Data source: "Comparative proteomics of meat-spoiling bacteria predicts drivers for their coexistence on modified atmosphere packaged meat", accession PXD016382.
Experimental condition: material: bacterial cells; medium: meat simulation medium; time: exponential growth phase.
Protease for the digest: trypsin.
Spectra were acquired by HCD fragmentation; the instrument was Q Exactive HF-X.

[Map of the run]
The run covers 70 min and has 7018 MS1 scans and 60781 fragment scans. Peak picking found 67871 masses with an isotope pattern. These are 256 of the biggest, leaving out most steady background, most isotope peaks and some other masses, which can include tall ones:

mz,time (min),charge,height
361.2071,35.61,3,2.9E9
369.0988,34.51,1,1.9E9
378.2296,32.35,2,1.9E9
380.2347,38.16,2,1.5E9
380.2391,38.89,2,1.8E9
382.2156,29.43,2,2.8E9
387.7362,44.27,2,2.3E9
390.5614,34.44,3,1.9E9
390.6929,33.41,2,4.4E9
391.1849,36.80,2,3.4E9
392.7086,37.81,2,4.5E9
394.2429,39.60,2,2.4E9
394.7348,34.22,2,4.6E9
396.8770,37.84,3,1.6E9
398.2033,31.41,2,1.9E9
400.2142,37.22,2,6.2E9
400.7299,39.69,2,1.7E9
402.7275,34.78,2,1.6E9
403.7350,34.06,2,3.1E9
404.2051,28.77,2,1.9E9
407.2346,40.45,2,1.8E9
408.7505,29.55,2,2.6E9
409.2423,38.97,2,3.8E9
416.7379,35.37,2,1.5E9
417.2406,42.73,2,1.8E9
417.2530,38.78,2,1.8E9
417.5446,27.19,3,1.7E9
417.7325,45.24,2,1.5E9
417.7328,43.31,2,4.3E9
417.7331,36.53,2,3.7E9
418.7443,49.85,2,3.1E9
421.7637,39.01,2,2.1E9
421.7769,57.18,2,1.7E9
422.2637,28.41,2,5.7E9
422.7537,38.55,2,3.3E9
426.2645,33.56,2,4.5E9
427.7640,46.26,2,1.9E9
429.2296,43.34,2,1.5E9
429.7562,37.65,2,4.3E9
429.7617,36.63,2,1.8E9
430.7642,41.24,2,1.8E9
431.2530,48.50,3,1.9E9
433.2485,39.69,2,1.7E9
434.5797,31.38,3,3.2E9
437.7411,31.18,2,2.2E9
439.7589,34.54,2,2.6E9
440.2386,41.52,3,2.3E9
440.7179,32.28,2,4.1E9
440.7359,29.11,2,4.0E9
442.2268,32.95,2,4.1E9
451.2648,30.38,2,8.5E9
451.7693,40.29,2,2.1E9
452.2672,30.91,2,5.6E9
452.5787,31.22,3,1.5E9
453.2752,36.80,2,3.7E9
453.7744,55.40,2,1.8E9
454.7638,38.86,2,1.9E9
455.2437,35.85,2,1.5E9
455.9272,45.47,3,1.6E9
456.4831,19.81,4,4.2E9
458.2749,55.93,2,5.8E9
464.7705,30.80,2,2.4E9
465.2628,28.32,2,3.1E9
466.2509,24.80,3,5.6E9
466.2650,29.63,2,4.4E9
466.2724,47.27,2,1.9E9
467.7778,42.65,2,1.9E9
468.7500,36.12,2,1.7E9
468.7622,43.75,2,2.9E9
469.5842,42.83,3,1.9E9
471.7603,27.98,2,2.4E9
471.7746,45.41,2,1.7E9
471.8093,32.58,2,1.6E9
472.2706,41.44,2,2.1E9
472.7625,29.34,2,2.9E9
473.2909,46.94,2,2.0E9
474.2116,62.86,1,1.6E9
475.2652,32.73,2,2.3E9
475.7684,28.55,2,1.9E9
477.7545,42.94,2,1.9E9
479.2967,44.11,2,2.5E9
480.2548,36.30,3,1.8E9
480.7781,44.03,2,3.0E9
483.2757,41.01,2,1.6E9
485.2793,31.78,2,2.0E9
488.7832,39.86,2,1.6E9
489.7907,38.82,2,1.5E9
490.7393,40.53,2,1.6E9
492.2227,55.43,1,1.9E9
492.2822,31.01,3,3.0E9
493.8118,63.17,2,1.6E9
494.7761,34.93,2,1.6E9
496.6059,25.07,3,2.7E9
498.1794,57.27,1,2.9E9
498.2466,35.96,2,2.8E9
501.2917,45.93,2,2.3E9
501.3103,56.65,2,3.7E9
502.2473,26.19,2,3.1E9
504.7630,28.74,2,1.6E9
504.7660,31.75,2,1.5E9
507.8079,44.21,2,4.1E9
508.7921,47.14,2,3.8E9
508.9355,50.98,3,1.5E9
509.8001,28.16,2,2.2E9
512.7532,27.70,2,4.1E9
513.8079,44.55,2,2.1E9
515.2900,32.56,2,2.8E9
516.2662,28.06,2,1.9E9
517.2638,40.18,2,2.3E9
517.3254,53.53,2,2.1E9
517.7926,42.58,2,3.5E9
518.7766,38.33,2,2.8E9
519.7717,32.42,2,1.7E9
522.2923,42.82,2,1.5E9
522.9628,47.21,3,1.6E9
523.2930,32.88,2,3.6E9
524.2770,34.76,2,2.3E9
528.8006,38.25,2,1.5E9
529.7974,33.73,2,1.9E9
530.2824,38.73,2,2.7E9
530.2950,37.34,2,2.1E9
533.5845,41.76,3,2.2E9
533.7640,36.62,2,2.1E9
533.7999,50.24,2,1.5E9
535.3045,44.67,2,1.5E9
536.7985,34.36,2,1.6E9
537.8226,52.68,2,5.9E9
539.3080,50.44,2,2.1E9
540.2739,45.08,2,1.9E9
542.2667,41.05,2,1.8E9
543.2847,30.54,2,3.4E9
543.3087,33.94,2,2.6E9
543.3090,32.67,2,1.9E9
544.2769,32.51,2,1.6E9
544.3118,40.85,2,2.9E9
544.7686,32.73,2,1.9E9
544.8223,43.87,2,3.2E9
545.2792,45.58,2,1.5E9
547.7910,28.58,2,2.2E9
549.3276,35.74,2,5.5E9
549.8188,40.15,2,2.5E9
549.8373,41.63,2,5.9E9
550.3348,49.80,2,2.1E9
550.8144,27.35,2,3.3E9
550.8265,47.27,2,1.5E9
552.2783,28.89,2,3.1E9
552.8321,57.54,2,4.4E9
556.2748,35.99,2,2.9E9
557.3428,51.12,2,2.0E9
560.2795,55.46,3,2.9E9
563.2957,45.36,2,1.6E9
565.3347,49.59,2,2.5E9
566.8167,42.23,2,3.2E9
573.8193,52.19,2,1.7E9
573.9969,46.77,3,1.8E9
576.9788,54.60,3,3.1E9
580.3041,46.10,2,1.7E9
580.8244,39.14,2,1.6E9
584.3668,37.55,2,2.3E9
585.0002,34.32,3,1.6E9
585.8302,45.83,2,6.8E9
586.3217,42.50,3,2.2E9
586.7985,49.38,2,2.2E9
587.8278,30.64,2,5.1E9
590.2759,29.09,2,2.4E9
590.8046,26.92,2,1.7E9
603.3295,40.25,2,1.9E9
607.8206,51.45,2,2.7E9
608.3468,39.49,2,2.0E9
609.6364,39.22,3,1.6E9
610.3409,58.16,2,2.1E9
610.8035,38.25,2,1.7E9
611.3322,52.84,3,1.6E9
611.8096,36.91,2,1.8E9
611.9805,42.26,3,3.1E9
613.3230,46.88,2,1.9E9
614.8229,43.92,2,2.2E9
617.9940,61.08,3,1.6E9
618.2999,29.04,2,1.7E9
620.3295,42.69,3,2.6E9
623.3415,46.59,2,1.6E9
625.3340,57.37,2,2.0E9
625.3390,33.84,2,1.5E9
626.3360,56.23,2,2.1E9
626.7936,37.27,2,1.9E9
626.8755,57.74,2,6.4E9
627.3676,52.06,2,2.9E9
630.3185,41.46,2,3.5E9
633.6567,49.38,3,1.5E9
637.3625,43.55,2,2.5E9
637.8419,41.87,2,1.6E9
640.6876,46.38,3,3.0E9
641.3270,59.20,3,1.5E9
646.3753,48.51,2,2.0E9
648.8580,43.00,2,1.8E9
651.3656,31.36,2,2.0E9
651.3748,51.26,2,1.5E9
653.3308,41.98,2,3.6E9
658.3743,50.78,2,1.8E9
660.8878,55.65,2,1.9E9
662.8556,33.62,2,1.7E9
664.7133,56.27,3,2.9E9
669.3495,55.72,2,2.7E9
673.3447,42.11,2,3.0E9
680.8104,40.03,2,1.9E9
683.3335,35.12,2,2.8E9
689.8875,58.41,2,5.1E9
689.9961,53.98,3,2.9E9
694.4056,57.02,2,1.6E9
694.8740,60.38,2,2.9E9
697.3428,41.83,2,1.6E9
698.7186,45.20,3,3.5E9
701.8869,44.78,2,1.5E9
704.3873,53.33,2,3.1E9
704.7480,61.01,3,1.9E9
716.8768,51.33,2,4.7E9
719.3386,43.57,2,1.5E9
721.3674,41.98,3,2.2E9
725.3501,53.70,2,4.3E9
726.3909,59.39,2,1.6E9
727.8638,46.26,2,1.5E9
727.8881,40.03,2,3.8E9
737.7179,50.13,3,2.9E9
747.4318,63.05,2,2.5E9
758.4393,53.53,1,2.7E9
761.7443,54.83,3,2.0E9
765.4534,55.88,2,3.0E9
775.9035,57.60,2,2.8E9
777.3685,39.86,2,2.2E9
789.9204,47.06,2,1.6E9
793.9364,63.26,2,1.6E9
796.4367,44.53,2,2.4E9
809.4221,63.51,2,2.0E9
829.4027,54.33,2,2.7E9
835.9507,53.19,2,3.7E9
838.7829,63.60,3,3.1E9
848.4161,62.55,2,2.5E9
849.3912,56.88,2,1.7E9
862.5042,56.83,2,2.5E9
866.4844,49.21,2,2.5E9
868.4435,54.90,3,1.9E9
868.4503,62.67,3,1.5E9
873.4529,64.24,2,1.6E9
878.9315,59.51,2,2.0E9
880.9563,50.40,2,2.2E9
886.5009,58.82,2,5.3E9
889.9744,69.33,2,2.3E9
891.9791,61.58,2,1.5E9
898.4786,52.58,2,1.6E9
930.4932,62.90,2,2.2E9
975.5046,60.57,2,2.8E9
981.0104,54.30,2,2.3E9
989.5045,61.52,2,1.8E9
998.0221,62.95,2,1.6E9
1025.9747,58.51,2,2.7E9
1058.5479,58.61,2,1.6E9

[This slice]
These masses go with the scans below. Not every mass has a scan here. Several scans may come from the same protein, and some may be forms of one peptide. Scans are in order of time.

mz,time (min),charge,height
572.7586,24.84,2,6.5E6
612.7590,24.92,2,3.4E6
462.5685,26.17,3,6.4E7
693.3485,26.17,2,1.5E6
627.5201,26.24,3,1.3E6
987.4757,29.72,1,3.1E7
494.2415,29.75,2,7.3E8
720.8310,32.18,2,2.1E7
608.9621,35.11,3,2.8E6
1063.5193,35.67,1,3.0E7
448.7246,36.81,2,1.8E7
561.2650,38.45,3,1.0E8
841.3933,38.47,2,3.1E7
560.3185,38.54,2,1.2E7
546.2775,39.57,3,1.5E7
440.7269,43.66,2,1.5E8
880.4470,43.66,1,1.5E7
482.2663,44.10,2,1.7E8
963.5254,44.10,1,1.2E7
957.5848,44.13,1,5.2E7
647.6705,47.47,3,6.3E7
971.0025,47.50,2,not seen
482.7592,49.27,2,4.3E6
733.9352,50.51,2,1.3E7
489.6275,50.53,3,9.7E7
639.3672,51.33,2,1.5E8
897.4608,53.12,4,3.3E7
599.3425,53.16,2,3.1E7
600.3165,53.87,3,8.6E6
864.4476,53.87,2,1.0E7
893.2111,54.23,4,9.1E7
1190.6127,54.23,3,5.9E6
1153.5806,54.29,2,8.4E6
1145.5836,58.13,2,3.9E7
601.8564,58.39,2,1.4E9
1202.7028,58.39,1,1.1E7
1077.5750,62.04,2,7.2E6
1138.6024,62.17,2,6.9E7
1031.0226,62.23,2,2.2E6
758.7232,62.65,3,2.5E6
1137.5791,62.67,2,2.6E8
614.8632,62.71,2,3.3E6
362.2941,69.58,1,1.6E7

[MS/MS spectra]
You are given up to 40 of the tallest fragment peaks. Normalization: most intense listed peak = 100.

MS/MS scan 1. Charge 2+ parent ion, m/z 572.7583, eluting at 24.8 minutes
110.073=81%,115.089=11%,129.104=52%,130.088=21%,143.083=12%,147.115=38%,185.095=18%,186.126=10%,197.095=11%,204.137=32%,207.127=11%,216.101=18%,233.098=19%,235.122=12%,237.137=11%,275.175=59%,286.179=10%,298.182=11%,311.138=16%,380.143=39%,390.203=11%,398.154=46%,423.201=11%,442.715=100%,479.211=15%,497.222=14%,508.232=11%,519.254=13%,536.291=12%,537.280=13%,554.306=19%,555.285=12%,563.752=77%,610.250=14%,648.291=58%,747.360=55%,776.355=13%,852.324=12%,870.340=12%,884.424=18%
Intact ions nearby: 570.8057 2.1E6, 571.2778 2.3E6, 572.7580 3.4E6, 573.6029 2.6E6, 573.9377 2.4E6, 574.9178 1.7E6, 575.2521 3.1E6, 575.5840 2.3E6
Ranking:
  EMHVEEDAGK	near certain
Assignments: 110.07 = imm(H) | 129.10 = y1-H2O | 130.09 = y1-NH3 | 147.12 = y1 | 186.13 = y2-H2O | 204.14 = y2 | 233.10 = a2 | 237.14 = int(HV) | 275.18 = y3 | 380.14 = b3-H2O | 390.20 = y4 | 398.15 = b3 | 442.72 = y8++ | 479.21 = b4-H2O | 497.22 = b4 | 508.23 = y9++ | 563.75 = parent-H2O++ | 648.29 = y6 | 747.36 = y7 | 852.32 = b7-H2O | 870.34 = b7 | 884.42 = y8

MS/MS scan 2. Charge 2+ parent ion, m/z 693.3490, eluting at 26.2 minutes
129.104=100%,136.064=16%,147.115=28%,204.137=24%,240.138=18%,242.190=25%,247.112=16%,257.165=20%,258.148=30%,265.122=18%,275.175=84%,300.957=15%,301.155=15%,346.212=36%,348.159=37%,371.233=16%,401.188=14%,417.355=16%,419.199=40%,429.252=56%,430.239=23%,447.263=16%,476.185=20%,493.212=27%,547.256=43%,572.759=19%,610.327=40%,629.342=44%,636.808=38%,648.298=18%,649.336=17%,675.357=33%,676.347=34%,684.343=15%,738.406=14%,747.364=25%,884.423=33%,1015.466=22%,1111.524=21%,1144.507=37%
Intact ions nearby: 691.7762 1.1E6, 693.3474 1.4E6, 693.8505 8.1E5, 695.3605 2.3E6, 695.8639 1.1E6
Against scan 1, the neutral mass is about 241.18 Da heavier. The peaks in common include that scan's y1, y2, y3, y6, y7 and y8. Moved by the same mass: scan 1's b4 to 738.41 (b6 here), b7 to 1111.52 (b9 here).
Ranking:
  IKEMHVEEDAGK	near certain
Assignments: 129.10 = y1-H2O | 147.12 = y1 | 204.14 = y2 | 242.19 = b2 | 257.17 = y3-H2O | 258.15 = y3-NH3 | 275.18 = y3 | 371.23 = b3 | 547.26 = b9-H2O++ | 572.76 = y10++ | 636.81 = y11++ | 648.30 = y6 | 684.34 = parent-H2O++ | 738.41 = b6 | 747.36 = y7 | 884.42 = y8 | 1015.47 = y9 | 1111.52 = b9 | 1144.51 = y10

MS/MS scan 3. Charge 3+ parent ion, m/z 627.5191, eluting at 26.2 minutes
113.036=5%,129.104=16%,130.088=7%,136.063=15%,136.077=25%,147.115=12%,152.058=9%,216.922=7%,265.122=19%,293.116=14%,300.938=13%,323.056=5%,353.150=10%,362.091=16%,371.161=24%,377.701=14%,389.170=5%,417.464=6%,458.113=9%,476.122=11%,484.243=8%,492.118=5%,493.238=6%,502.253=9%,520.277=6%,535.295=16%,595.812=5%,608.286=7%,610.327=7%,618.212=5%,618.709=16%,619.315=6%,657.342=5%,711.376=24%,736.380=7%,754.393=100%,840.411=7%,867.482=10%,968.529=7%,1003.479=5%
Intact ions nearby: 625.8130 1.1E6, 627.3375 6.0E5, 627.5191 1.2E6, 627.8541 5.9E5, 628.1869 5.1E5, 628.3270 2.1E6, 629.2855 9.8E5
Ranking: none found

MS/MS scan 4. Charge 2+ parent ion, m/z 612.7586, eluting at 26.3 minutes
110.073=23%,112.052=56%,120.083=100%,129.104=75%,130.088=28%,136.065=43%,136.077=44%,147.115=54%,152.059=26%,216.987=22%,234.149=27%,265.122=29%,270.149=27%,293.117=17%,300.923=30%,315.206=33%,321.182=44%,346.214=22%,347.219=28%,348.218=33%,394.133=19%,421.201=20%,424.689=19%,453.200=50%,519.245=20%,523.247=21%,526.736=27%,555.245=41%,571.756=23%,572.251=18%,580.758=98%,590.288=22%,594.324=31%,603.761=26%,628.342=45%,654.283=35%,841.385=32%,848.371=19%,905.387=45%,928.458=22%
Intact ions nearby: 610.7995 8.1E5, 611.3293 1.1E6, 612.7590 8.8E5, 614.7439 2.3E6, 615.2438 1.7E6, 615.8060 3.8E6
Ranking: unidentified

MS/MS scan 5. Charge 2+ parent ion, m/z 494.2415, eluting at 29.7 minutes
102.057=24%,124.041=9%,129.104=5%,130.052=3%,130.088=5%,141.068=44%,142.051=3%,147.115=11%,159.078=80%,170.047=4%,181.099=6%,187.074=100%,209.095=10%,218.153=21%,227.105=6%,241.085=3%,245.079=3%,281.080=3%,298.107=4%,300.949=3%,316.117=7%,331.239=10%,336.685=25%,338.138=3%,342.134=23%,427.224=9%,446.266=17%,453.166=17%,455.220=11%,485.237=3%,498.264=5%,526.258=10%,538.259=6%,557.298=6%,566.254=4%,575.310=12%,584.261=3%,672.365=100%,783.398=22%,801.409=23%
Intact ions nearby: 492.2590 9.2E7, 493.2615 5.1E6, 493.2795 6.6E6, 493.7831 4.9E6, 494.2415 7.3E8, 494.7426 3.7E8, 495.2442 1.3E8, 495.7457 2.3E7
Ranking:
  GEEPEDIAK	near certain
Assignments: 102.06 = imm(E) | 129.10 = y1-H2O | 130.09 = y1-NH3 | 147.12 = y1 | 159.08 = a2 | 187.07 = b2 | 209.10 = int(EP-H2O) | 218.15 = y2 | 227.11 = int(EP) | 245.08 = int(ED) | 298.11 = b3-H2O | 316.12 = b3 | 331.24 = y3 | 336.69 = y6++ | 342.13 = int(PED) | 446.27 = y4 | 455.22 = int(PEDI) | 485.24 = parent-H2O++ | 526.26 = int(PEDIA) | 557.30 = y5-H2O | 575.31 = y5 | 672.37 = y6 | 783.40 = y7-H2O | 801.41 = y7

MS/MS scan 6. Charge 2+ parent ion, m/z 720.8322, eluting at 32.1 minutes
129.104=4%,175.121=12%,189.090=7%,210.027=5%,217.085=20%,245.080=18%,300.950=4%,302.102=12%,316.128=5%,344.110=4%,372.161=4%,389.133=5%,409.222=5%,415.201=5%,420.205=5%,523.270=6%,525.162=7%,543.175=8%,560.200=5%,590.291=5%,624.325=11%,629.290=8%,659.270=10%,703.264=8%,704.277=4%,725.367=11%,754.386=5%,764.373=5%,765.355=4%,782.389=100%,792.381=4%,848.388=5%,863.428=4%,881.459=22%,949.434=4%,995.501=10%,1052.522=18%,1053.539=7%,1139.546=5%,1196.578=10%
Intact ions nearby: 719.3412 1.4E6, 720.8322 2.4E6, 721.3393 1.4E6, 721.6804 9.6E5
Ranking:
  DEGSGNVGTTNSFR	near certain
Assignments: 175.12 = y1 | 217.09 = a2 | 245.08 = b2 | 302.10 = b3 | 316.13 = int(GSGN) | 389.13 = b4 | 409.22 = y3 | 523.27 = y4 | 543.18 = b6-NH3 | 560.20 = b6 | 624.33 = y5 | 659.27 = b7 | 725.37 = y6 | 764.37 = y7-H2O | 765.36 = y7-NH3 | 782.39 = y7 | 881.46 = y8 | 995.50 = y9 | 1052.52 = y10 | 1139.55 = y11 | 1196.58 = y12

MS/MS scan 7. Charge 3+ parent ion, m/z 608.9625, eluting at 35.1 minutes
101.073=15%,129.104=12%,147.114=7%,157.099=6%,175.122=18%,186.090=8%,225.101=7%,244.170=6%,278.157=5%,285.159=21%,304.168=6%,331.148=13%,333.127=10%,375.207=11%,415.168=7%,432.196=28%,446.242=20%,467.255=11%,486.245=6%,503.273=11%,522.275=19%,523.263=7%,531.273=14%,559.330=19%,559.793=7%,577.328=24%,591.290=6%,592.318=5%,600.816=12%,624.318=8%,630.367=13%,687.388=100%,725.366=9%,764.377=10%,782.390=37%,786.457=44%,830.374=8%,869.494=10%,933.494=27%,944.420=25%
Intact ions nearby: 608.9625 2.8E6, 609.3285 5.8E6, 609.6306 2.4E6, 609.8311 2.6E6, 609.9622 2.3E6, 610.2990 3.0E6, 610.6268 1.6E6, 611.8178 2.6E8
Relative to scan 6, this peptide measures about 384.22 Da heavier. Shared peaks include scan 6's y1, y5, y6 and y7. Moved by the same mass: scan 6's b6 to 944.42 (b9 here).
Ranking:
  DIRDEGSGNVGTTNSFR	very likely
Assignments: 175.12 = y1 | 624.32 = y5 | 725.37 = y6 | 764.38 = y7-H2O | 782.39 = y7 | 830.37 = b8 | 944.42 = b9

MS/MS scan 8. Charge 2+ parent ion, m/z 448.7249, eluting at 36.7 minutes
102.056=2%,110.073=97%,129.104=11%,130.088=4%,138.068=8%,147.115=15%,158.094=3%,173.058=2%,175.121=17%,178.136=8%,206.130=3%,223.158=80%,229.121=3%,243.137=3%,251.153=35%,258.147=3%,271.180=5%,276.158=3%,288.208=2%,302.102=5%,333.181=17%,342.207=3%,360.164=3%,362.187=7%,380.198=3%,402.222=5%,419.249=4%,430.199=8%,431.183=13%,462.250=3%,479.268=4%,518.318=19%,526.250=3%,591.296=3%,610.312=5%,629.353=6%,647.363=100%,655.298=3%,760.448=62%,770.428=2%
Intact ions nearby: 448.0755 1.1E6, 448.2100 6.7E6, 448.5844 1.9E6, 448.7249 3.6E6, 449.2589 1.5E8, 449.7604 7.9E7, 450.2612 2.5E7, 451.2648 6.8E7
Ranking:
  GAIEFGM[Oxidation]R	very likely
Assignments: 102.06 = imm(E) | 158.09 = y1-NH3 | 175.12 = y1 | 526.25 = y4 | 655.30 = y5

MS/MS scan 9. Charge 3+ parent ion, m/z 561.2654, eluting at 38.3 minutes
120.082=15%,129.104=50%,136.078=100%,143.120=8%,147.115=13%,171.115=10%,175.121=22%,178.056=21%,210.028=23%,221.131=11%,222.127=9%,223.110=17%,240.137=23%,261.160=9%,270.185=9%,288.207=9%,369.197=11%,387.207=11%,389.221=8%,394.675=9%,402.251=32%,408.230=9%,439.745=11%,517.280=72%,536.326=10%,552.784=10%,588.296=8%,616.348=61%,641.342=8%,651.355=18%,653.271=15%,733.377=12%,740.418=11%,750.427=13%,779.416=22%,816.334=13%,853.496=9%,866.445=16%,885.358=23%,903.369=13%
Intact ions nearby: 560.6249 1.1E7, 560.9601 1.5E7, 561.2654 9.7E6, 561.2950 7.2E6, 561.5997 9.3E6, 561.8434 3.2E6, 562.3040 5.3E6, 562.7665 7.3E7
Ranking:
  NTHGADGYSYVDLNR	near certain
Assignments: 136.08 = imm(Y) | 175.12 = y1 | 402.25 = y3 | 517.28 = y4 | 616.35 = y5 | 653.27 = b7 | 779.42 = y6 | 816.33 = b8 | 866.45 = y7 | 885.36 = b9-H2O | 903.37 = b9

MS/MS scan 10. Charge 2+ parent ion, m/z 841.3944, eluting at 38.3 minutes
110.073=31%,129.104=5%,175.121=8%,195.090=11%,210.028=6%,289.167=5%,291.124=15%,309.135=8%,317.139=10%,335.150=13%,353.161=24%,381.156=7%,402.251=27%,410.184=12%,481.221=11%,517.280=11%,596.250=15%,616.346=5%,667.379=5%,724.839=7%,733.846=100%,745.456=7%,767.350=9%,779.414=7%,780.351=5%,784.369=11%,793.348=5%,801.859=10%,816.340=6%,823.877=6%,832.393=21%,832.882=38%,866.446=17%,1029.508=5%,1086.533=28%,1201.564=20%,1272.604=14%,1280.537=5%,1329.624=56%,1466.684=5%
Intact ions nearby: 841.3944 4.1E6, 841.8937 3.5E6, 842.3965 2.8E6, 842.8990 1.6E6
Same neutral mass as scan 9, at another charge and at about the same time. The peaks in common include scan 9's b8, y1, y3, y4, y5, y6 and y7.
Ranking:
  NTHGADGYSYVDLNR	near certain
Assignments: 110.07 = imm(H) | 175.12 = y1 | 195.09 = int(HG) | 289.17 = y2 | 335.15 = b3-H2O | 353.16 = b3 | 381.16 = int(HGAD) | 402.25 = y3 | 410.18 = b4 | 481.22 = b5 | 517.28 = y4 | 596.25 = b6 | 616.35 = y5 | 724.84 = y13-H2O++ | 733.85 = y13++ | 779.41 = y6 | 784.37 = y14++ | 816.34 = b8 | 832.39 = parent-H2O++ | 832.88 = parent-NH3++ | 866.45 = y7 | 1029.51 = y8 | 1086.53 = y9 | 1201.56 = y10 | 1272.60 = y11 | 1280.54 = b12 | 1329.62 = y12 | 1466.68 = y13

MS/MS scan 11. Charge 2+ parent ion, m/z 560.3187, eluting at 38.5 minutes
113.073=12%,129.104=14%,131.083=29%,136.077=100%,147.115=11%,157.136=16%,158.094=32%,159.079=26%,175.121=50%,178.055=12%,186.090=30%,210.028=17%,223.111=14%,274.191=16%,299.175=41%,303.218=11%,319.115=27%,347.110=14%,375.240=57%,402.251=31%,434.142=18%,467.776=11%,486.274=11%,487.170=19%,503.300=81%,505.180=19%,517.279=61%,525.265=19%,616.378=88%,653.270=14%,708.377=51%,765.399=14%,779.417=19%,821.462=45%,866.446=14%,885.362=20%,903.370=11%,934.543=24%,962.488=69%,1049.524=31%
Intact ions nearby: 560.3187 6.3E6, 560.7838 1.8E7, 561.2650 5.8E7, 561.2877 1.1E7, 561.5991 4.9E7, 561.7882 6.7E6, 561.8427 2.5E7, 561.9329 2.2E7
Ranking:
  NALIFEEKR	near certain
Assignments: 158.09 = a2 | 175.12 = y1 | 186.09 = b2 | 299.18 = b3 | 303.22 = y2 | 467.78 = y7++ | 503.30 = y8++ | 708.38 = y5 | 821.46 = y6 | 934.54 = y7
Probably co-isolated: NTHGADGYSYVDLNR, charge 3, m/z 561.27; its peaks: 402.25 = y3 | 517.28 = y4 | 653.27 = b7 | 779.42 = y6 | 866.45 = y7 | 903.37 = b9

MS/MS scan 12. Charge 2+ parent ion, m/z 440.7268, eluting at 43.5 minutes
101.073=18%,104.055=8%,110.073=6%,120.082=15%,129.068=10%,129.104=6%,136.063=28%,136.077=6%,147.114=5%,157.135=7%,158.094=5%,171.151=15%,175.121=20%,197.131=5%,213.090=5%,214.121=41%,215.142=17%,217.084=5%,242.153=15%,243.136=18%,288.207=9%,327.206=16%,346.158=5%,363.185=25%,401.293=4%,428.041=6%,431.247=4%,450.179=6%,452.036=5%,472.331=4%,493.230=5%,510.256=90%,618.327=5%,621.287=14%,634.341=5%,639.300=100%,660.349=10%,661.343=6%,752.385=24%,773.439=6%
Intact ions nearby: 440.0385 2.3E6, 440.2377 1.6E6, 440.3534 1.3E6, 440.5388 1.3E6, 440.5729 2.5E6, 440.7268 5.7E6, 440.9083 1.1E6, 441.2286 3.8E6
Relative to scan 8, this peptide measures about 16.00 Da lighter. The peaks in common include scan 8's y1. Shifted by that mass: that scan's y4 to 510.26, y5 to 639.30.
Ranking:
  GAIEFGMR	near certain
Assignments: 101.07 = a2 | 104.06 = imm(M) | 120.08 = imm(F) | 129.07 = b2 | 158.09 = y1-NH3 | 175.12 = y1 | 215.14 = int(IE-CO) | 242.15 = b3 | 243.14 = int(IE) | 346.16 = y3-NH3 | 363.19 = y3 | 493.23 = y4-NH3 | 510.26 = y4 | 621.29 = y5-H2O | 639.30 = y5 | 752.39 = y6

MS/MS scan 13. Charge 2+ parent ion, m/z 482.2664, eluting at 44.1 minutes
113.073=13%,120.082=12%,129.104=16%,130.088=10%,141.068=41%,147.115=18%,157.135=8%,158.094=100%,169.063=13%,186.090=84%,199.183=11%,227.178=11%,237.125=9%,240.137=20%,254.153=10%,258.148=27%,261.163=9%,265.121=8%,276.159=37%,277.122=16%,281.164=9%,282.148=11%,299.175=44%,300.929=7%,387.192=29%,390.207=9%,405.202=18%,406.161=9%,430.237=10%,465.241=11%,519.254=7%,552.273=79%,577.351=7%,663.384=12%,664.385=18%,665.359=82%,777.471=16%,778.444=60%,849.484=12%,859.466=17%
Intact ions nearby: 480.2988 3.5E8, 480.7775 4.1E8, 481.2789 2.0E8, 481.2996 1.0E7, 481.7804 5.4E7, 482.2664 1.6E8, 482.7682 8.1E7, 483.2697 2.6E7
Compared with scan 11, the neutral mass is about 156.10 Da lighter. The peaks in common include scan 11's b2 and b3. Shifted by that mass: scan 11's y2 to 147.12 (y1 here), y5 to 552.27 (y4 here), y6 to 665.36 (y5 here), y7 to 778.44 (y6 here).
Ranking:
  NALIFEEK	near certain
Assignments: 120.08 = imm(F) | 129.10 = y1-H2O | 130.09 = y1-NH3 | 147.12 = y1 | 158.09 = a2 | 169.06 = b2-NH3 | 186.09 = b2 | 199.18 = int(LI-CO) | 227.18 = int(LI) | 258.15 = y2-H2O | 261.16 = int(IF) | 276.16 = y2 | 277.12 = int(FE) | 281.16 = b3-H2O | 282.15 = b3-NH3 | 299.18 = b3 | 387.19 = y3-H2O | 390.21 = int(IFE) | 405.20 = y3 | 519.25 = int(IFEE) | 552.27 = y4 | 665.36 = y5 | 778.44 = y6 | 849.48 = y7

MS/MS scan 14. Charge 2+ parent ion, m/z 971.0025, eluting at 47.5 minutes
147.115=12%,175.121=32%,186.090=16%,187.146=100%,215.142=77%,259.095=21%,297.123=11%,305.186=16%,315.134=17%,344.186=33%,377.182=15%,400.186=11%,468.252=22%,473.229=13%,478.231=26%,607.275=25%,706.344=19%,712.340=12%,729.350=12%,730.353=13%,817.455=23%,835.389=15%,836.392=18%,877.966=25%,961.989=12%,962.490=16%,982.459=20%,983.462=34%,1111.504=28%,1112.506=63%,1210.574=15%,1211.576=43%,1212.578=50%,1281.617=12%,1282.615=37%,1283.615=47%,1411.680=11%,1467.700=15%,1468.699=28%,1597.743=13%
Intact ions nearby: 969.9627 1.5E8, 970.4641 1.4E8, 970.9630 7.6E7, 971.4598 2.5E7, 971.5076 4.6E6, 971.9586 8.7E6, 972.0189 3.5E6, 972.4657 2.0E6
Ranking:
  ADVNISIRPFGSSEYGTK	very likely
Assignments: 147.12 = y1 | 305.19 = y3 | 400.19 = b4 | 468.25 = y4 | 877.97 = y16++ | 961.99 = parent-H2O++ | 962.49 = parent-NH3++ | 1211.58 = y11-NH3 | 1212.58 = y11-NH3 iso1
Probably co-isolated: TLEEGQAVEFEVETSDR, charge 2, m/z 969.96; its peaks: 175.12 = y1 | 215.14 = b2 | 344.19 = b3 | 377.18 = y3 | 473.23 = b4 | 478.23 = y4 | 607.28 = y5 | 706.34 = y6 | 729.35 = b7 | 835.39 = y7 | 982.46 = y8 | 1111.50 = y9 | 1210.57 = y10 | 1281.62 = y11

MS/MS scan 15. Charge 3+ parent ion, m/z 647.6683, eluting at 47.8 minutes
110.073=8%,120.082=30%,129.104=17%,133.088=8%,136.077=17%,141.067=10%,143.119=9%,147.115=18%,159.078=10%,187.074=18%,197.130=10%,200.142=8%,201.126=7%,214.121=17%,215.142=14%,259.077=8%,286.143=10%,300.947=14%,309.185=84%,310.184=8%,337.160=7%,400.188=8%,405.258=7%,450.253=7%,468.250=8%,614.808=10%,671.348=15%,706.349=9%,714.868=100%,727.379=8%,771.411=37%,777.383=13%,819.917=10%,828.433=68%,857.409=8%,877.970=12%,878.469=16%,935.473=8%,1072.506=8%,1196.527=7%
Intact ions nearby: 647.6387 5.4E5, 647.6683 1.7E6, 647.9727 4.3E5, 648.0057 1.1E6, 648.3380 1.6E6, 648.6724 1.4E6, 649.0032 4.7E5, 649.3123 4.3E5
Same neutral mass as scan 14, at another charge and at about the same time. Recurring here: scan 14's b4, y1, y4 and y16++.
Ranking:
  ADVNISIRPFGSSEYGTK	near certain
Assignments: 120.08 = imm(F) | 129.10 = y1-H2O | 136.08 = imm(Y) | 147.12 = y1 | 159.08 = a2 | 187.07 = b2 | 201.13 = int(IS) | 214.12 = int(VN) | 286.14 = b3 | 400.19 = b4 | 468.25 = y4 | 614.81 = y11++ | 671.35 = y12++ | 706.35 = y13-NH3++ | 714.87 = y13++ | 771.41 = y14++ | 819.92 = y15-NH3++ | 828.43 = y15++ | 877.97 = y16++ | 878.47 = y16++ iso1 | 935.47 = y17++ | 1072.51 = y10

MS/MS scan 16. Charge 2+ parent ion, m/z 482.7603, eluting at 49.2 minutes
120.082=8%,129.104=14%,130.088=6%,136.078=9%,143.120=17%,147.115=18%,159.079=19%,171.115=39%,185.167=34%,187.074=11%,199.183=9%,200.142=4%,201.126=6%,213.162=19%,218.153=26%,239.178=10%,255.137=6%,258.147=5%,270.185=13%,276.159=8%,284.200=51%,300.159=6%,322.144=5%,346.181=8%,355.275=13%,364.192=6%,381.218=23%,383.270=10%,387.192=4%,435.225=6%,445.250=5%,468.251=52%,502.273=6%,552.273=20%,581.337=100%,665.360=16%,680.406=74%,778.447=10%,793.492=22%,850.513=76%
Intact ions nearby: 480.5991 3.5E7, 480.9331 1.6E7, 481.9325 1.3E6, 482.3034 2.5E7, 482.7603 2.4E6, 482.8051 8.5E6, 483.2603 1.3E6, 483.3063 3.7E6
Compared with scan 13, the neutral mass is about 0.99 Da heavier. The peaks in common include scan 13's y1, y2, y4, y5 and y6. Shifted by that mass: scan 13's b2 to 187.07, b3 to 300.16.
Ranking:
  N[Deamidated]ALIFEEK	near certain
Assignments: 120.08 = imm(F) | 129.10 = y1-H2O | 130.09 = y1-NH3 | 147.12 = y1 | 159.08 = a2 | 187.07 = b2 | 258.15 = y2-H2O | 276.16 = y2 | 300.16 = b3 | 387.19 = y3-H2O | 552.27 = y4 | 665.36 = y5 | 778.45 = y6

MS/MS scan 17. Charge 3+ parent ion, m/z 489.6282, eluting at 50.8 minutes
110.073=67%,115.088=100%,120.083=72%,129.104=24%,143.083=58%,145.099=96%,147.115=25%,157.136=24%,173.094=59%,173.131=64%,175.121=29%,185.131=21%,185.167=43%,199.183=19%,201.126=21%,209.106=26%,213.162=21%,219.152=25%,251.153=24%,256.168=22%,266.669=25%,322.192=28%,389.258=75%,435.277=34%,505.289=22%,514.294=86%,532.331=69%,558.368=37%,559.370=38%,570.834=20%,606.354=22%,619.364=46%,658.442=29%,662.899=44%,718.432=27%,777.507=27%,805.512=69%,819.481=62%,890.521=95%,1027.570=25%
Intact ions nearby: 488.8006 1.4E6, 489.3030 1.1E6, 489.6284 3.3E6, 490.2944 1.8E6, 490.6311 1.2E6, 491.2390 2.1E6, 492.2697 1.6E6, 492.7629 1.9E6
Ranking:
  AALALHATVSPFIR	near certain
Assignments: 110.07 = imm(H) | 115.09 = a2 | 120.08 = imm(F) | 143.08 = b2 | 145.10 = int(AT-CO) | 157.14 = int(AL-CO) | 173.09 = int(AT) | 173.13 = int(TV-CO) | 175.12 = y1 | 185.13 = int(AL) | 201.13 = int(TV) | 209.11 = int(HA) | 251.15 = int(LH) | 256.17 = b3 | 266.67 = y4++ | 322.19 = int(ALH) | 435.28 = y3 | 505.29 = y9-H2O++ | 514.29 = y9++ | 532.33 = y4 | 570.83 = y10++ | 606.35 = y11++ | 619.36 = y5 | 662.90 = y12++ | 718.43 = y6 | 819.48 = y7 | 890.52 = y8

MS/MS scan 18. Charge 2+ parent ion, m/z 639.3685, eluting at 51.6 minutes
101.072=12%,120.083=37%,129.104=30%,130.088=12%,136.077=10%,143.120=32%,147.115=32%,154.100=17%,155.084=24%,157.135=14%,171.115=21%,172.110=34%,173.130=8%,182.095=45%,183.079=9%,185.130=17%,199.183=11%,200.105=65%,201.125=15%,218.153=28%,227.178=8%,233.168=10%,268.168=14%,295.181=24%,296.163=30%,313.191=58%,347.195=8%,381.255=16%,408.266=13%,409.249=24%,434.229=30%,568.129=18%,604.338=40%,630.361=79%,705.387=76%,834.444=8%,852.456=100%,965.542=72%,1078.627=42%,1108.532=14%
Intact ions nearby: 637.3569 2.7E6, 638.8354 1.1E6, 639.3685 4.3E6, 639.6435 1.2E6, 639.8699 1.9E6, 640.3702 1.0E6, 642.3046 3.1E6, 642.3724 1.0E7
Ranking:
  QAILFTGISEAK	near certain
Assignments: 101.07 = a1 | 120.08 = imm(F) | 129.10 = y1-H2O | 130.09 = y1-NH3 | 143.12 = int(GI-CO) | 147.12 = y1 | 157.14 = int(AI-CO) | 171.12 = int(GI) | 172.11 = a2 | 182.10 = b2-H2O | 183.08 = b2-NH3 | 185.13 = int(AI) | 199.18 = int(IL-CO) | 200.11 = b2 | 201.13 = y2-NH3 | 218.15 = y2 | 227.18 = int(IL) | 295.18 = b3-H2O | 296.16 = b3-NH3 | 313.19 = b3 | 347.20 = y3 | 408.27 = b4-H2O | 409.25 = b4-NH3 | 434.23 = y4 | 604.34 = y6 | 630.36 = parent-H2O++ | 705.39 = y7 | 834.44 = y8-H2O | 852.46 = y8 | 965.54 = y9 | 1078.63 = y10

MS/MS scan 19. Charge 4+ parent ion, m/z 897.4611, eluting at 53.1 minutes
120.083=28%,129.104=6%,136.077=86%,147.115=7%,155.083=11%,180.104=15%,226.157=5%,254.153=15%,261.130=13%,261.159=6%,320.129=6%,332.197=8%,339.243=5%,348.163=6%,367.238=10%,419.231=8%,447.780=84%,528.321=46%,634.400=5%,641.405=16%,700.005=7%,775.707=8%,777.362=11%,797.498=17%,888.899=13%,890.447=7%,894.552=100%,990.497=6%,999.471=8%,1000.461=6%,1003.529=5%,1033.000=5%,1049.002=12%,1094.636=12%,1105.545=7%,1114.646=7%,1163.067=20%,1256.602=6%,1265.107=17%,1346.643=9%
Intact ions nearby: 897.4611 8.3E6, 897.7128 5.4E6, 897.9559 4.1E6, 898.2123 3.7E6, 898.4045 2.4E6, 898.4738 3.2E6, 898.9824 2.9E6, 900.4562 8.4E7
Ranking:
  LM[Oxidation]SPSPVHYGDKPNENTNVIDFGYPGVLPVANK via the M+1 peak	very likely
Assignments: 120.08 = imm(F) | 129.10 = y1-H2O | 136.08 = imm(Y) | 147.12 = y1 | 155.08 = int(PG) | 226.16 = int(KP) | 254.15 = int(PGV) | 261.13 = b2 | 261.16 = y2 | 320.13 = int(DFG) | 332.20 = y3 | 348.16 = b3 | 367.24 = int(PGVL) | 447.78 = y9++ | 528.32 = y5 | 641.41 = y6 | 775.71 = b21+++ | 797.50 = y8 | 894.55 = y9 | 999.47 = b18++ | 1049.00 = b19++ | 1105.55 = b20++ | 1114.65 = y11 | 1163.07 = b21++ | 1256.60 = b23-NH3++ | 1265.11 = b23++ | 1346.64 = b24++

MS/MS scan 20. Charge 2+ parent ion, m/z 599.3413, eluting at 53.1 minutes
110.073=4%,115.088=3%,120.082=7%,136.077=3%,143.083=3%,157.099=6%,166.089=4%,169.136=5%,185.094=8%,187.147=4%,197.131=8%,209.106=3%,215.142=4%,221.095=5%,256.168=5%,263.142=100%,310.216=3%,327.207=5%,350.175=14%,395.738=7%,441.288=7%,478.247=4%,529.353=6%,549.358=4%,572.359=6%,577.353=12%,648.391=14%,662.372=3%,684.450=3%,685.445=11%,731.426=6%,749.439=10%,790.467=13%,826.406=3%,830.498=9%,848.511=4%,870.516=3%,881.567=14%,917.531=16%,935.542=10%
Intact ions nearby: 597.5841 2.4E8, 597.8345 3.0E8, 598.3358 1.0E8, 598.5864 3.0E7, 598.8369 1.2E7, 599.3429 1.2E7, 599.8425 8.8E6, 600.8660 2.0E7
Against scan 17, this peptide measures about 269.19 Da lighter. Recurring here: that scan's b2 and b3. Moved by the same mass: scan 17's y3 to 166.09 (y1 here), y4 to 263.14 (y2 here), y5 to 350.18 (y3 here).
Ranking:
  AALALHATVSPF	near certain
Assignments: 110.07 = imm(H) | 115.09 = a2 | 120.08 = imm(F) | 143.08 = b2 | 157.10 = int(SP-CO) | 166.09 = y1 | 185.09 = int(SP) | 209.11 = int(HA) | 256.17 = b3 | 263.14 = y2 | 327.21 = b4 | 350.18 = y3 | 549.36 = a6 | 577.35 = b6 | 648.39 = b7 | 731.43 = b8-H2O | 749.44 = b8 | 830.50 = b9-H2O | 848.51 = b9 | 917.53 = b10-H2O | 935.54 = b10

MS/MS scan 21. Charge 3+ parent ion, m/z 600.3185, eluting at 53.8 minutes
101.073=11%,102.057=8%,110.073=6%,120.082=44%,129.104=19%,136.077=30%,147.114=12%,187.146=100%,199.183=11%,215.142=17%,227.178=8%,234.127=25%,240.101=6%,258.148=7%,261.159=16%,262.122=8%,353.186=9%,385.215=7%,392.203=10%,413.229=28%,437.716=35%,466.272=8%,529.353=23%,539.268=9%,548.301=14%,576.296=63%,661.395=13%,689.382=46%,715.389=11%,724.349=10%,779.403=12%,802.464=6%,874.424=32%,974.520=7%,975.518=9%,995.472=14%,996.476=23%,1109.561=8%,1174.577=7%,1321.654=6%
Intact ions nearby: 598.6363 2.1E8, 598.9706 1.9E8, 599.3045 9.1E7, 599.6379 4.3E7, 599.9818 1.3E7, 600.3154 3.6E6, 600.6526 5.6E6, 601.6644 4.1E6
Ranking:
  RAANYLIGDVNAFMNK via the M+2 peak	near certain
Assignments: 120.08 = imm(F) | 129.10 = y1-H2O | 136.08 = imm(Y) | 147.11 = y1 | 261.16 = y2 | 385.22 = int(IGDV) | 392.20 = y3 | 413.23 = b4 | 539.27 = y4 | 548.30 = a5 | 576.30 = b5 | 689.38 = b6 | 724.35 = y6 | 802.46 = b7 | 974.52 = b9 | 975.52 = b9 iso1 | 995.47 = y9 | 996.48 = y9 iso1

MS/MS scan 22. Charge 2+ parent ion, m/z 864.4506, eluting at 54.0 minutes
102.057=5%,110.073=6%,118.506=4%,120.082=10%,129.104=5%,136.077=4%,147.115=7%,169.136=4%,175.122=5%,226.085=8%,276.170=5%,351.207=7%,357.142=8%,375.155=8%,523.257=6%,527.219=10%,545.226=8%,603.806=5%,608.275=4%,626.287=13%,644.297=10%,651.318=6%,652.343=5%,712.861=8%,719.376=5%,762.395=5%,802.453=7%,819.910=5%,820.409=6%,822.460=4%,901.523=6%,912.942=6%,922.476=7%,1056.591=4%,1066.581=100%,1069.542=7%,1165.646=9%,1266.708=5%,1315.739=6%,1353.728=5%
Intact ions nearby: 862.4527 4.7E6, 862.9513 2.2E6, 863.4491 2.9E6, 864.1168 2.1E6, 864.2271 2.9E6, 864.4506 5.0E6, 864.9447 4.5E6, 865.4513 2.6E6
Ranking:
  SGTESTVPFGLYNSIR	very likely
Assignments: 102.06 = imm(E) | 120.08 = imm(F) | 136.08 = imm(Y) | 175.12 = y1 | 357.14 = b4-H2O | 375.16 = b4 | 545.23 = b6-H2O | 644.30 = b7-H2O | 652.34 = y5 | 822.46 = y7 | 1066.58 = y9 | 1165.65 = y10 | 1266.71 = y11 | 1353.73 = y12

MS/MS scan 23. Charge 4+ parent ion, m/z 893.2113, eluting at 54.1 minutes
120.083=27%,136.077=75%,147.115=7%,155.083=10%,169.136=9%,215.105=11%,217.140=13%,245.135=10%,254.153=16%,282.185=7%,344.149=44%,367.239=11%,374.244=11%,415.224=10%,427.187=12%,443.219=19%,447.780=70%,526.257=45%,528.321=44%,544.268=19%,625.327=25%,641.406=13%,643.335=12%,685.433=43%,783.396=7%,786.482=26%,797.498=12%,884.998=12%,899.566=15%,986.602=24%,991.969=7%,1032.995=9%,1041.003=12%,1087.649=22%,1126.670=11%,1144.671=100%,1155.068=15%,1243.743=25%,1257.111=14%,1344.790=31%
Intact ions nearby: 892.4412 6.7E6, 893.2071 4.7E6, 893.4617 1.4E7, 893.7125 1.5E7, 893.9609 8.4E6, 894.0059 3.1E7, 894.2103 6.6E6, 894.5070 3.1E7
Ranking:
  LMSPSPVHYGDKPNENTNVIDFGYPGVLPVANK	very likely
Assignments: 120.08 = imm(F) | 136.08 = imm(Y) | 147.12 = y1 | 217.14 = a2 | 245.14 = b2 | 254.15 = int(PGV) | 367.24 = int(PGVL) | 447.78 = y9++ | 526.26 = b10-H2O++ | 528.32 = y5 | 641.41 = y6 | 797.50 = y8 | 1041.00 = b19++ | 1155.07 = b21++ | 1257.11 = b23++

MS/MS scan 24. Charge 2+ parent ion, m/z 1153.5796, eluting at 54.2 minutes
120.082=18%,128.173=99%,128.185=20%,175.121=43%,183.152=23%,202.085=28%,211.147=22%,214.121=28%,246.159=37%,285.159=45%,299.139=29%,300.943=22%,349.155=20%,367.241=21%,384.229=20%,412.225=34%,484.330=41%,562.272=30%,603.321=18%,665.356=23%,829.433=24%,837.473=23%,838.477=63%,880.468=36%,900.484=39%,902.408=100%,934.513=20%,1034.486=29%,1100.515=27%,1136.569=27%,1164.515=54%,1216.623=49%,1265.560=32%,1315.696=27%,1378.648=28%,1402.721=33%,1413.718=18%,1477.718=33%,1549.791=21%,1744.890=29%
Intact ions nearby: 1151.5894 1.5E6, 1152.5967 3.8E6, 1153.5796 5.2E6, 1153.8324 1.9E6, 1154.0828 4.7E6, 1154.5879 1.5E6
Ranking:
  VNAYNPGIVLTPM[Oxidation]W[Oxidation]DEIDAR	likely
Assignments: 175.12 = y1 | 214.12 = b2 | 246.16 = y2 | 285.16 = b3 | 349.16 = int(NAY) | 367.24 = int(PGIV) | 562.27 = b5 | 603.32 = y5 | 829.43 = b8 | 902.41 = y7-H2O | 1100.52 = y9-CH4SO | 1164.52 = y9 | 1265.56 = y10 | 1378.65 = y11 | 1413.72 = y12-CH4SO | 1477.72 = y12 | 1744.89 = y15

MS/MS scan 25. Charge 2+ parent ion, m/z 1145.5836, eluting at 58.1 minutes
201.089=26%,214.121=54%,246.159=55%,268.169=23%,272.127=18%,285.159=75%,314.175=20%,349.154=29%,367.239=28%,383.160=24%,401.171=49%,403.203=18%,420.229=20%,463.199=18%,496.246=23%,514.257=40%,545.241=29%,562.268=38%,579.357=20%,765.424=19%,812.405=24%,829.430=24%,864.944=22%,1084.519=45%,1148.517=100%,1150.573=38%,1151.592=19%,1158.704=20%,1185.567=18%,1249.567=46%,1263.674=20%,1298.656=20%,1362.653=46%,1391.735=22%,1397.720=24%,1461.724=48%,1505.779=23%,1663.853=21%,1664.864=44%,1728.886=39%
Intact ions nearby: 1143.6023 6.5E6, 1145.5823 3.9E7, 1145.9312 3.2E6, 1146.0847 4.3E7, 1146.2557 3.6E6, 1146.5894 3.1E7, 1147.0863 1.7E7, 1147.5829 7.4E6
Ranking:
  VNAYNPGIVLTPM[Oxidation]WDEIDAR	very likely
Assignments: 214.12 = b2 | 246.16 = y2 | 268.17 = int(PGI) | 285.16 = b3 | 349.15 = int(NAY) | 367.24 = int(PGIV) | 463.20 = int(NAYN) | 545.24 = b5-NH3 | 562.27 = b5 | 812.41 = b8-NH3 | 829.43 = b8 | 864.94 = y15++ | 1084.52 = y9-CH4SO | 1148.52 = y9 | 1185.57 = y10-CH4SO | 1249.57 = y10 | 1298.66 = y11-CH4SO | 1362.65 = y11 | 1397.72 = y12-CH4SO | 1461.72 = y12 | 1728.89 = y15
Probably co-isolated: EAAEILSANGAIDQAAADTFIAK, charge 2, m/z 1145.60; its peaks: 201.09 = b2 | 272.13 = b3 | 401.17 = b4 | 514.26 = b5 | 579.36 = y5 | 765.42 = y7 | 1263.67 = y12 | 1391.74 = y14 | 1505.78 = y15 | 1663.85 = y17

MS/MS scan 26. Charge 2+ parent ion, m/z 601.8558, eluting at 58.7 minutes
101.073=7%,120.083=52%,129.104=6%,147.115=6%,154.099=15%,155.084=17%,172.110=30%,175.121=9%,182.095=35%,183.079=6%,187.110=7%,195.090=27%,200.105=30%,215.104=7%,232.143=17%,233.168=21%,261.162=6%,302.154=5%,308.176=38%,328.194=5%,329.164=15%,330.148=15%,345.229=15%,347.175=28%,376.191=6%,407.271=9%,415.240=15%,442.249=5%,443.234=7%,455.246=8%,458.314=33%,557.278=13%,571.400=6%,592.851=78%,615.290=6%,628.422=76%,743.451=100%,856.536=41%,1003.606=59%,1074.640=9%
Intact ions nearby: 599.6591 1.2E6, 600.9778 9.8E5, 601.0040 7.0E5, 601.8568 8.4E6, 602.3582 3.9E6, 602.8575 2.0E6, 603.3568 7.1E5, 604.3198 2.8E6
Ranking:
  QAFIDGILLGR	near certain
Assignments: 101.07 = a1 | 120.08 = imm(F) | 172.11 = a2 | 175.12 = y1 | 182.10 = b2-H2O | 183.08 = b2-NH3 | 200.11 = b2 | 232.14 = y2 | 233.17 = int(FI-CO) | 261.16 = int(FI) | 329.16 = b3-H2O | 330.15 = b3-NH3 | 345.23 = y3 | 347.18 = b3 | 376.19 = int(FID) | 442.25 = b4-H2O | 443.23 = b4-NH3 | 458.31 = y4 | 557.28 = b5-H2O | 571.40 = y5 | 592.85 = parent-H2O++ | 615.29 = b6-NH3 | 628.42 = y6 | 743.45 = y7 | 856.54 = y8 | 1003.61 = y9 | 1074.64 = y10

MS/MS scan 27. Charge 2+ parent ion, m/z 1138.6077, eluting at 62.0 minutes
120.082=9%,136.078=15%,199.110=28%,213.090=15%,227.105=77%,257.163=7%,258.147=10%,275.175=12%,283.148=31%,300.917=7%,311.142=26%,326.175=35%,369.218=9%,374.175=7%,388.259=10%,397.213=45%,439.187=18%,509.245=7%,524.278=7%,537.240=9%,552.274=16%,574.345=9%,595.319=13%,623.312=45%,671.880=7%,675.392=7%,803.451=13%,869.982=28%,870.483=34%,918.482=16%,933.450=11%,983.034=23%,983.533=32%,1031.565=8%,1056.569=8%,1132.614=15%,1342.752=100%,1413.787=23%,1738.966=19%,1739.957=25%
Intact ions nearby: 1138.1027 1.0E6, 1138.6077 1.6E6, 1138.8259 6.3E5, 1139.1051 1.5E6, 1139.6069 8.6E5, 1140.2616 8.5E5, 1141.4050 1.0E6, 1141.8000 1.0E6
Ranking:
  YFPEPDLAPITIDQTWIQK via the M+1 peak	near certain
Assignments: 120.08 = imm(F) | 136.08 = imm(Y) | 199.11 = int(PE-CO) | 213.09 = int(PD) | 227.11 = int(PE) | 257.16 = y2-H2O | 258.15 = y2-NH3 | 275.18 = y2 | 283.15 = a2 | 311.14 = b2 | 326.18 = int(PDL) | 374.18 = int(FPE) | 388.26 = y3 | 397.21 = int(PDLA) | 439.19 = int(PEPD) | 509.25 = a4 | 537.24 = b4 | 552.27 = int(PEPDL) | 574.35 = y4 | 623.31 = int(PEPDLA) | 671.88 = y11++ | 675.39 = y5 | 803.45 = y6 | 869.98 = y15++ | 870.48 = y15++ iso1 | 918.48 = y7 | 933.45 = b8 | 983.03 = y17++ | 983.53 = y17++ iso1 | 1031.57 = y8 | 1056.57 = y18++ | 1132.61 = y9 | 1342.75 = y11 | 1413.79 = y12 | 1738.97 = y15 | 1739.96 = y15 iso1

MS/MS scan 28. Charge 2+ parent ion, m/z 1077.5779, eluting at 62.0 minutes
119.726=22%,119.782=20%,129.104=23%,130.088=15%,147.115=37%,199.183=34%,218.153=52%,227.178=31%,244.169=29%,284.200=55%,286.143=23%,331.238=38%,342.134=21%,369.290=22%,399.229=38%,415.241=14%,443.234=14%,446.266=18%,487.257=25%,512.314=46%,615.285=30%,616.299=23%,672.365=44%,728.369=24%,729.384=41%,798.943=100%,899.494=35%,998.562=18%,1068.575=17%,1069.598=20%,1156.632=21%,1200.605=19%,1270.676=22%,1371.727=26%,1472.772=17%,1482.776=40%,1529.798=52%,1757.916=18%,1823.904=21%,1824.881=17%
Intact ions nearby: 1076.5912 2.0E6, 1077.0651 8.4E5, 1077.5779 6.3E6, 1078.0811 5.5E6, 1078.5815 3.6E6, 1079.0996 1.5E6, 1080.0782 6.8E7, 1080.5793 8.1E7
Against scan 5, the neutral mass is about 1166.67 Da heavier. Recurring here: that scan's y1, y2, y3, y4 and y6. Moved by the same mass: scan 5's b3 to 1482.78 (b14 here).
Ranking:
  [Gln->pyro-Glu]-QAFIDGILLGRGEEPEDIAK	very likely
Assignments: 129.10 = y1-H2O | 130.09 = y1-NH3 | 147.12 = y1 | 218.15 = y2 | 286.14 = int(IDG) | 331.24 = y3 | 342.13 = int(PED) | 399.23 = int(IDGI) | 415.24 = a4 | 443.23 = b4 | 446.27 = y4 | 615.29 = b6 | 672.37 = y6 | 728.37 = b7 | 798.94 = y15++ | 1068.58 = parent-H2O++ | 1200.61 = y11 | 1482.78 = b14 | 1823.90 = b17
Probably co-isolated: IIGIDLGTTNSAVAVLEGGEPK, charge 2, m/z 1077.60; its peaks: 227.18 = b2 | 244.17 = y2 | 284.20 = b3 | 487.26 = y5 | 512.31 = b5 | 616.30 = y6 | 729.38 = y7 | 899.49 = y9 | 998.56 = b10 | 1069.60 = y11 | 1156.63 = b12 | 1270.68 = y13 | 1371.73 = y14 | 1472.77 = y15 | 1529.80 = y16 | 1757.92 = y18

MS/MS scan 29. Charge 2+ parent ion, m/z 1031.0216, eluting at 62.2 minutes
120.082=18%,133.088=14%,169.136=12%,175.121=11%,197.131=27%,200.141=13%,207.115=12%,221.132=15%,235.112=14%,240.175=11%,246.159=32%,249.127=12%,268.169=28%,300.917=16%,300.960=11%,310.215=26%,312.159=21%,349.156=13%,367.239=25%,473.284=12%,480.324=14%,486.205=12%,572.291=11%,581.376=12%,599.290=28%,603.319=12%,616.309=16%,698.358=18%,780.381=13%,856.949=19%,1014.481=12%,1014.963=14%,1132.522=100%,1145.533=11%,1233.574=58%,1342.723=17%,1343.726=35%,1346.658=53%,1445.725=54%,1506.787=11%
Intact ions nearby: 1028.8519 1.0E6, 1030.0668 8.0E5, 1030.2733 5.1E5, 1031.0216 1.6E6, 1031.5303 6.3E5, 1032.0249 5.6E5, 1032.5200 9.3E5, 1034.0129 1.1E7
Ranking:
  AYNPGIVLTPMWDEIDAR	near certain
Assignments: 175.12 = y1 | 207.12 = a2 | 235.11 = b2 | 246.16 = y2 | 268.17 = int(PGI) | 349.16 = b3 | 367.24 = int(PGIV) | 480.32 = int(PGIVL) | 486.21 = b5-NH3 | 581.38 = int(PGIVLT) | 599.29 = b6-NH3 | 603.32 = y5 | 698.36 = b7-NH3 | 856.95 = y15++ | 1132.52 = y9 | 1233.57 = y10 | 1346.66 = y11 | 1445.73 = y12

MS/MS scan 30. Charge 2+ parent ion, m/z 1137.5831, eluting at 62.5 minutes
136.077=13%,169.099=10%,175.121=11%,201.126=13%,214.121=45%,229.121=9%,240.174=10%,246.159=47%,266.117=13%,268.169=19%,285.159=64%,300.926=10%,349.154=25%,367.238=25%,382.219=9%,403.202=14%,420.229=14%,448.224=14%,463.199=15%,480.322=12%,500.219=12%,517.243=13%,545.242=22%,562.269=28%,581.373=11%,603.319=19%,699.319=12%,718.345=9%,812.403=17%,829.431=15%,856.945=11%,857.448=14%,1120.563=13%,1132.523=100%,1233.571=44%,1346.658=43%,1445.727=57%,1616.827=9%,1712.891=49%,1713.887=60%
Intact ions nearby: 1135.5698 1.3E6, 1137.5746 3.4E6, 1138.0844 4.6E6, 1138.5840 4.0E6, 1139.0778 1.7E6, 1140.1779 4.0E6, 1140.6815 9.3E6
Compared with scan 25, this peptide measures about 16.00 Da lighter. Shared peaks include scan 25's b2, b3, b5, b8 and y2. Moved by the same mass: that scan's y9 to 1132.52, y10 to 1233.57, y11 to 1346.66, y12 to 1445.73, y15 to 1712.89.
Ranking:
  VNAYNPGIVLTPMWDEIDAR	near certain
Assignments: 136.08 = imm(Y) | 175.12 = y1 | 201.13 = int(ID-CO) | 214.12 = b2 | 229.12 = int(ID) | 246.16 = y2 | 268.17 = int(PGI) | 285.16 = b3 | 349.15 = int(NAY) | 367.24 = int(PGIV) | 420.23 = a4 | 448.22 = b4 | 463.20 = int(NAYN) | 480.32 = int(PGIVL) | 545.24 = b5-NH3 | 562.27 = b5 | 581.37 = int(PGIVLT) | 603.32 = y5 | 699.32 = b7-NH3 | 718.35 = y6 | 812.40 = b8-NH3 | 829.43 = b8 | 856.95 = y15++ | 857.45 = y15++ iso1 | 1132.52 = y9 | 1233.57 = y10 | 1346.66 = y11 | 1445.73 = y12 | 1712.89 = y15 | 1713.89 = y15 iso1

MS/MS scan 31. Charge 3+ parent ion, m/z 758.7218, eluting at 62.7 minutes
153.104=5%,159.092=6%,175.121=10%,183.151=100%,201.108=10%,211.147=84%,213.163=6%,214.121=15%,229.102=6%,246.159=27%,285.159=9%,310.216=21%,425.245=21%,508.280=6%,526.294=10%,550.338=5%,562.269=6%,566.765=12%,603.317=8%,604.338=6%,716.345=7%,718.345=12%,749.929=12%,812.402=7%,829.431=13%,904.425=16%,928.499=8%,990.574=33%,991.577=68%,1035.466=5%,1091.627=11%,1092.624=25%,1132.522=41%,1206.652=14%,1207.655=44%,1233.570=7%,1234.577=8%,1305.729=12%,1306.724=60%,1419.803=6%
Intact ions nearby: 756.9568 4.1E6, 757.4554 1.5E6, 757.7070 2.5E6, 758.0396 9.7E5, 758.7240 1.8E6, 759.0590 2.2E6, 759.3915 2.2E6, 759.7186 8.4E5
Same neutral mass as scan 30, in a different charge state and at about the same time. Recurring here: scan 30's b5, b8, y1, y2, y5, y6, y9 and y10.
Ranking:
  VNAYNPGIVLTPMWDEIDAR	near certain
Assignments: 159.09 = imm(W) | 175.12 = y1 | 214.12 = b2 | 246.16 = y2 | 285.16 = b3 | 562.27 = b5 | 566.77 = y9++ | 603.32 = y5 | 716.35 = b7 | 718.35 = y6 | 812.40 = b8-NH3 | 829.43 = b8 | 904.43 = y7 | 928.50 = b9 | 1035.47 = y8 | 1132.52 = y9 | 1233.57 = y10 | 1234.58 = y10 iso1

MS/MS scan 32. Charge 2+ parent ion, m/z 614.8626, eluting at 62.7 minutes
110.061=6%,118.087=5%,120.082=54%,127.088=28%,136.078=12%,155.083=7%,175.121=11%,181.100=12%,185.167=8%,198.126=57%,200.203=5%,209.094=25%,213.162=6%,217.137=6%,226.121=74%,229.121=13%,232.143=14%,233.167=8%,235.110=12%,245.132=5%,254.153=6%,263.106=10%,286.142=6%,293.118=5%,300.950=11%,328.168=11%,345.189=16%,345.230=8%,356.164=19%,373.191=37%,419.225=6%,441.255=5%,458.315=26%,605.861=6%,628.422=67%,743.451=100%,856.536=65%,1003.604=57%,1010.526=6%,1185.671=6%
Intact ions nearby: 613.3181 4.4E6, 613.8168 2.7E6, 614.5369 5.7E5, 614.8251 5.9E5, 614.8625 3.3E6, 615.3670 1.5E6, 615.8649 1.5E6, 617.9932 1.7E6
Compared with scan 26, the neutral mass is about 26.01 Da heavier. Recurring here: scan 26's y1, y2, y3, y4, y6, y7, y8 and y9. Moved by the same mass: scan 26's b2 to 226.12, b3 to 373.19.
Ranking:
  [Delta:H(2)C(2)]-QAFIDGILLGR	very likely
Assignments: 120.08 = imm(F) | 127.09 = a1 | 155.08 = b1 | 175.12 = y1 | 198.13 = a2 | 209.09 = b2-NH3 | 226.12 = b2 | 229.12 = int(ID) | 232.14 = y2 | 286.14 = int(IDG) | 345.23 = y3 | 356.16 = b3-NH3 | 373.19 = b3 | 458.32 = y4 | 605.86 = parent-H2O++ | 628.42 = y6 | 743.45 = y7 | 856.54 = y8 | 1003.60 = y9

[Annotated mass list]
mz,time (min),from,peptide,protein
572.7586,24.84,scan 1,EMHVEEDAGK,gatB
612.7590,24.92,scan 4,unlabelled,-
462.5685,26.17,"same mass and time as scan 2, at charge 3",IKEMHVEEDAGK,gatB
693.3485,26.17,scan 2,IKEMHVEEDAGK,gatB
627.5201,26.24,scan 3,unlabelled,-
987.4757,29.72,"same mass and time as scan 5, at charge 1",GEEPEDIAK,Glucose 1-dehydrogenase (A0AB35FZU6)
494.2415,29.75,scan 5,GEEPEDIAK,Glucose 1-dehydrogenase (A0AB35FZU6)
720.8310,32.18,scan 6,DEGSGNVGTTNSFR,plsY
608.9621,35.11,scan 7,DIRDEGSGNVGTTNSFR,plsY
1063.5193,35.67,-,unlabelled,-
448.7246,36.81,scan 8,GAIEFGM[Oxidation]R,gatB
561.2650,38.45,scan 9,NTHGADGYSYVDLNR,gatB
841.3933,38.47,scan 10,NTHGADGYSYVDLNR,gatB
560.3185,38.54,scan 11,NALIFEEKR,gatB
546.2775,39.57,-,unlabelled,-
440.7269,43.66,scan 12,GAIEFGMR,gatB
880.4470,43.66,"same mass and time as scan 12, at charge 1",GAIEFGMR,gatB
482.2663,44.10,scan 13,NALIFEEK,gatB
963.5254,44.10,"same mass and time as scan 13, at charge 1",NALIFEEK,gatB
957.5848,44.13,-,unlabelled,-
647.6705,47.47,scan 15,ADVNISIRPFGSSEYGTK,gatB
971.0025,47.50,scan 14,ADVNISIRPFGSSEYGTK,gatB
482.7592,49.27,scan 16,N[Deamidated]ALIFEEK,gatB
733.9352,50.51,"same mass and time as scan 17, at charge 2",AALALHATVSPFIR,gatB
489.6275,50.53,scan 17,AALALHATVSPFIR,gatB
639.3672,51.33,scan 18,QAILFTGISEAK,gatB
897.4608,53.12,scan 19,LM[Oxidation]SPSPVHYGDKPNENTNVIDFGYPGVLPVANK via the M+1 peak,gatB
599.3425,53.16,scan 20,AALALHATVSPF,gatB
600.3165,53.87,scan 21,RAANYLIGDVNAFMNK via the M+2 peak,gatB
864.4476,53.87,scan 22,SGTESTVPFGLYNSIR,plsY
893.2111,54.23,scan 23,LMSPSPVHYGDKPNENTNVIDFGYPGVLPVANK,gatB
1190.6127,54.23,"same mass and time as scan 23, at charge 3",LMSPSPVHYGDKPNENTNVIDFGYPGVLPVANK,gatB
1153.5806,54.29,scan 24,VNAYNPGIVLTPM[Oxidation]W[Oxidation]DEIDAR (uncertain),"Glucose 1-dehydrogenase (A0AB35FZU6), if the peptide is right"
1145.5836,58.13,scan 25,VNAYNPGIVLTPM[Oxidation]WDEIDAR,Glucose 1-dehydrogenase (A0AB35FZU6)
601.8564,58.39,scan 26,QAFIDGILLGR,Glucose 1-dehydrogenase (A0AB35FZU6)
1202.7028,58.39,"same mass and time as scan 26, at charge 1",QAFIDGILLGR,Glucose 1-dehydrogenase (A0AB35FZU6)
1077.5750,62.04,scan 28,[Gln->pyro-Glu]-QAFIDGILLGRGEEPEDIAK,Glucose 1-dehydrogenase (A0AB35FZU6)
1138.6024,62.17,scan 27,YFPEPDLAPITIDQTWIQK via the M+1 peak,gatB
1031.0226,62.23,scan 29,AYNPGIVLTPMWDEIDAR,Glucose 1-dehydrogenase (A0AB35FZU6)
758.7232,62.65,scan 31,VNAYNPGIVLTPMWDEIDAR,Glucose 1-dehydrogenase (A0AB35FZU6)
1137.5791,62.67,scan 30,VNAYNPGIVLTPMWDEIDAR,Glucose 1-dehydrogenase (A0AB35FZU6)
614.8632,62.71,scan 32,[Delta:H(2)C(2)]-QAFIDGILLGR,Glucose 1-dehydrogenase (A0AB35FZU6)
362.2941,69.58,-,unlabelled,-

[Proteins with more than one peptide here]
- Scans 1, 2, 8, 9, 10, 11, 12, 13, 14, 15, 16, 17, 18, 19, 20, 21, 23 and 27: 13 peptides of Aspartyl/glutamyl-tRNA(Asn/Gln) amidotransferase subunit B (gatB, A0AB35G1J9). These scans cover residues 24-78, 122-148, 177-188, 196-213, 227-235, 274-292 and 344-359 of its 479 residues.
- Scans 5, 25, 26, 28, 29, 30, 31 and 32: 5 peptides of Glucose 1-dehydrogenase (KII88_06810, A0AB35FZU6). These scans cover residues 179-198 and 212-231 of its 258 residues. Scan 24 may belong here too.
- Scans 6, 7 and 22: 3 peptides of Glycerol-3-phosphate acyltransferase (plsY, A0AB35FX71). These scans cover residues 31-47 and 185-200 of its 205 residues.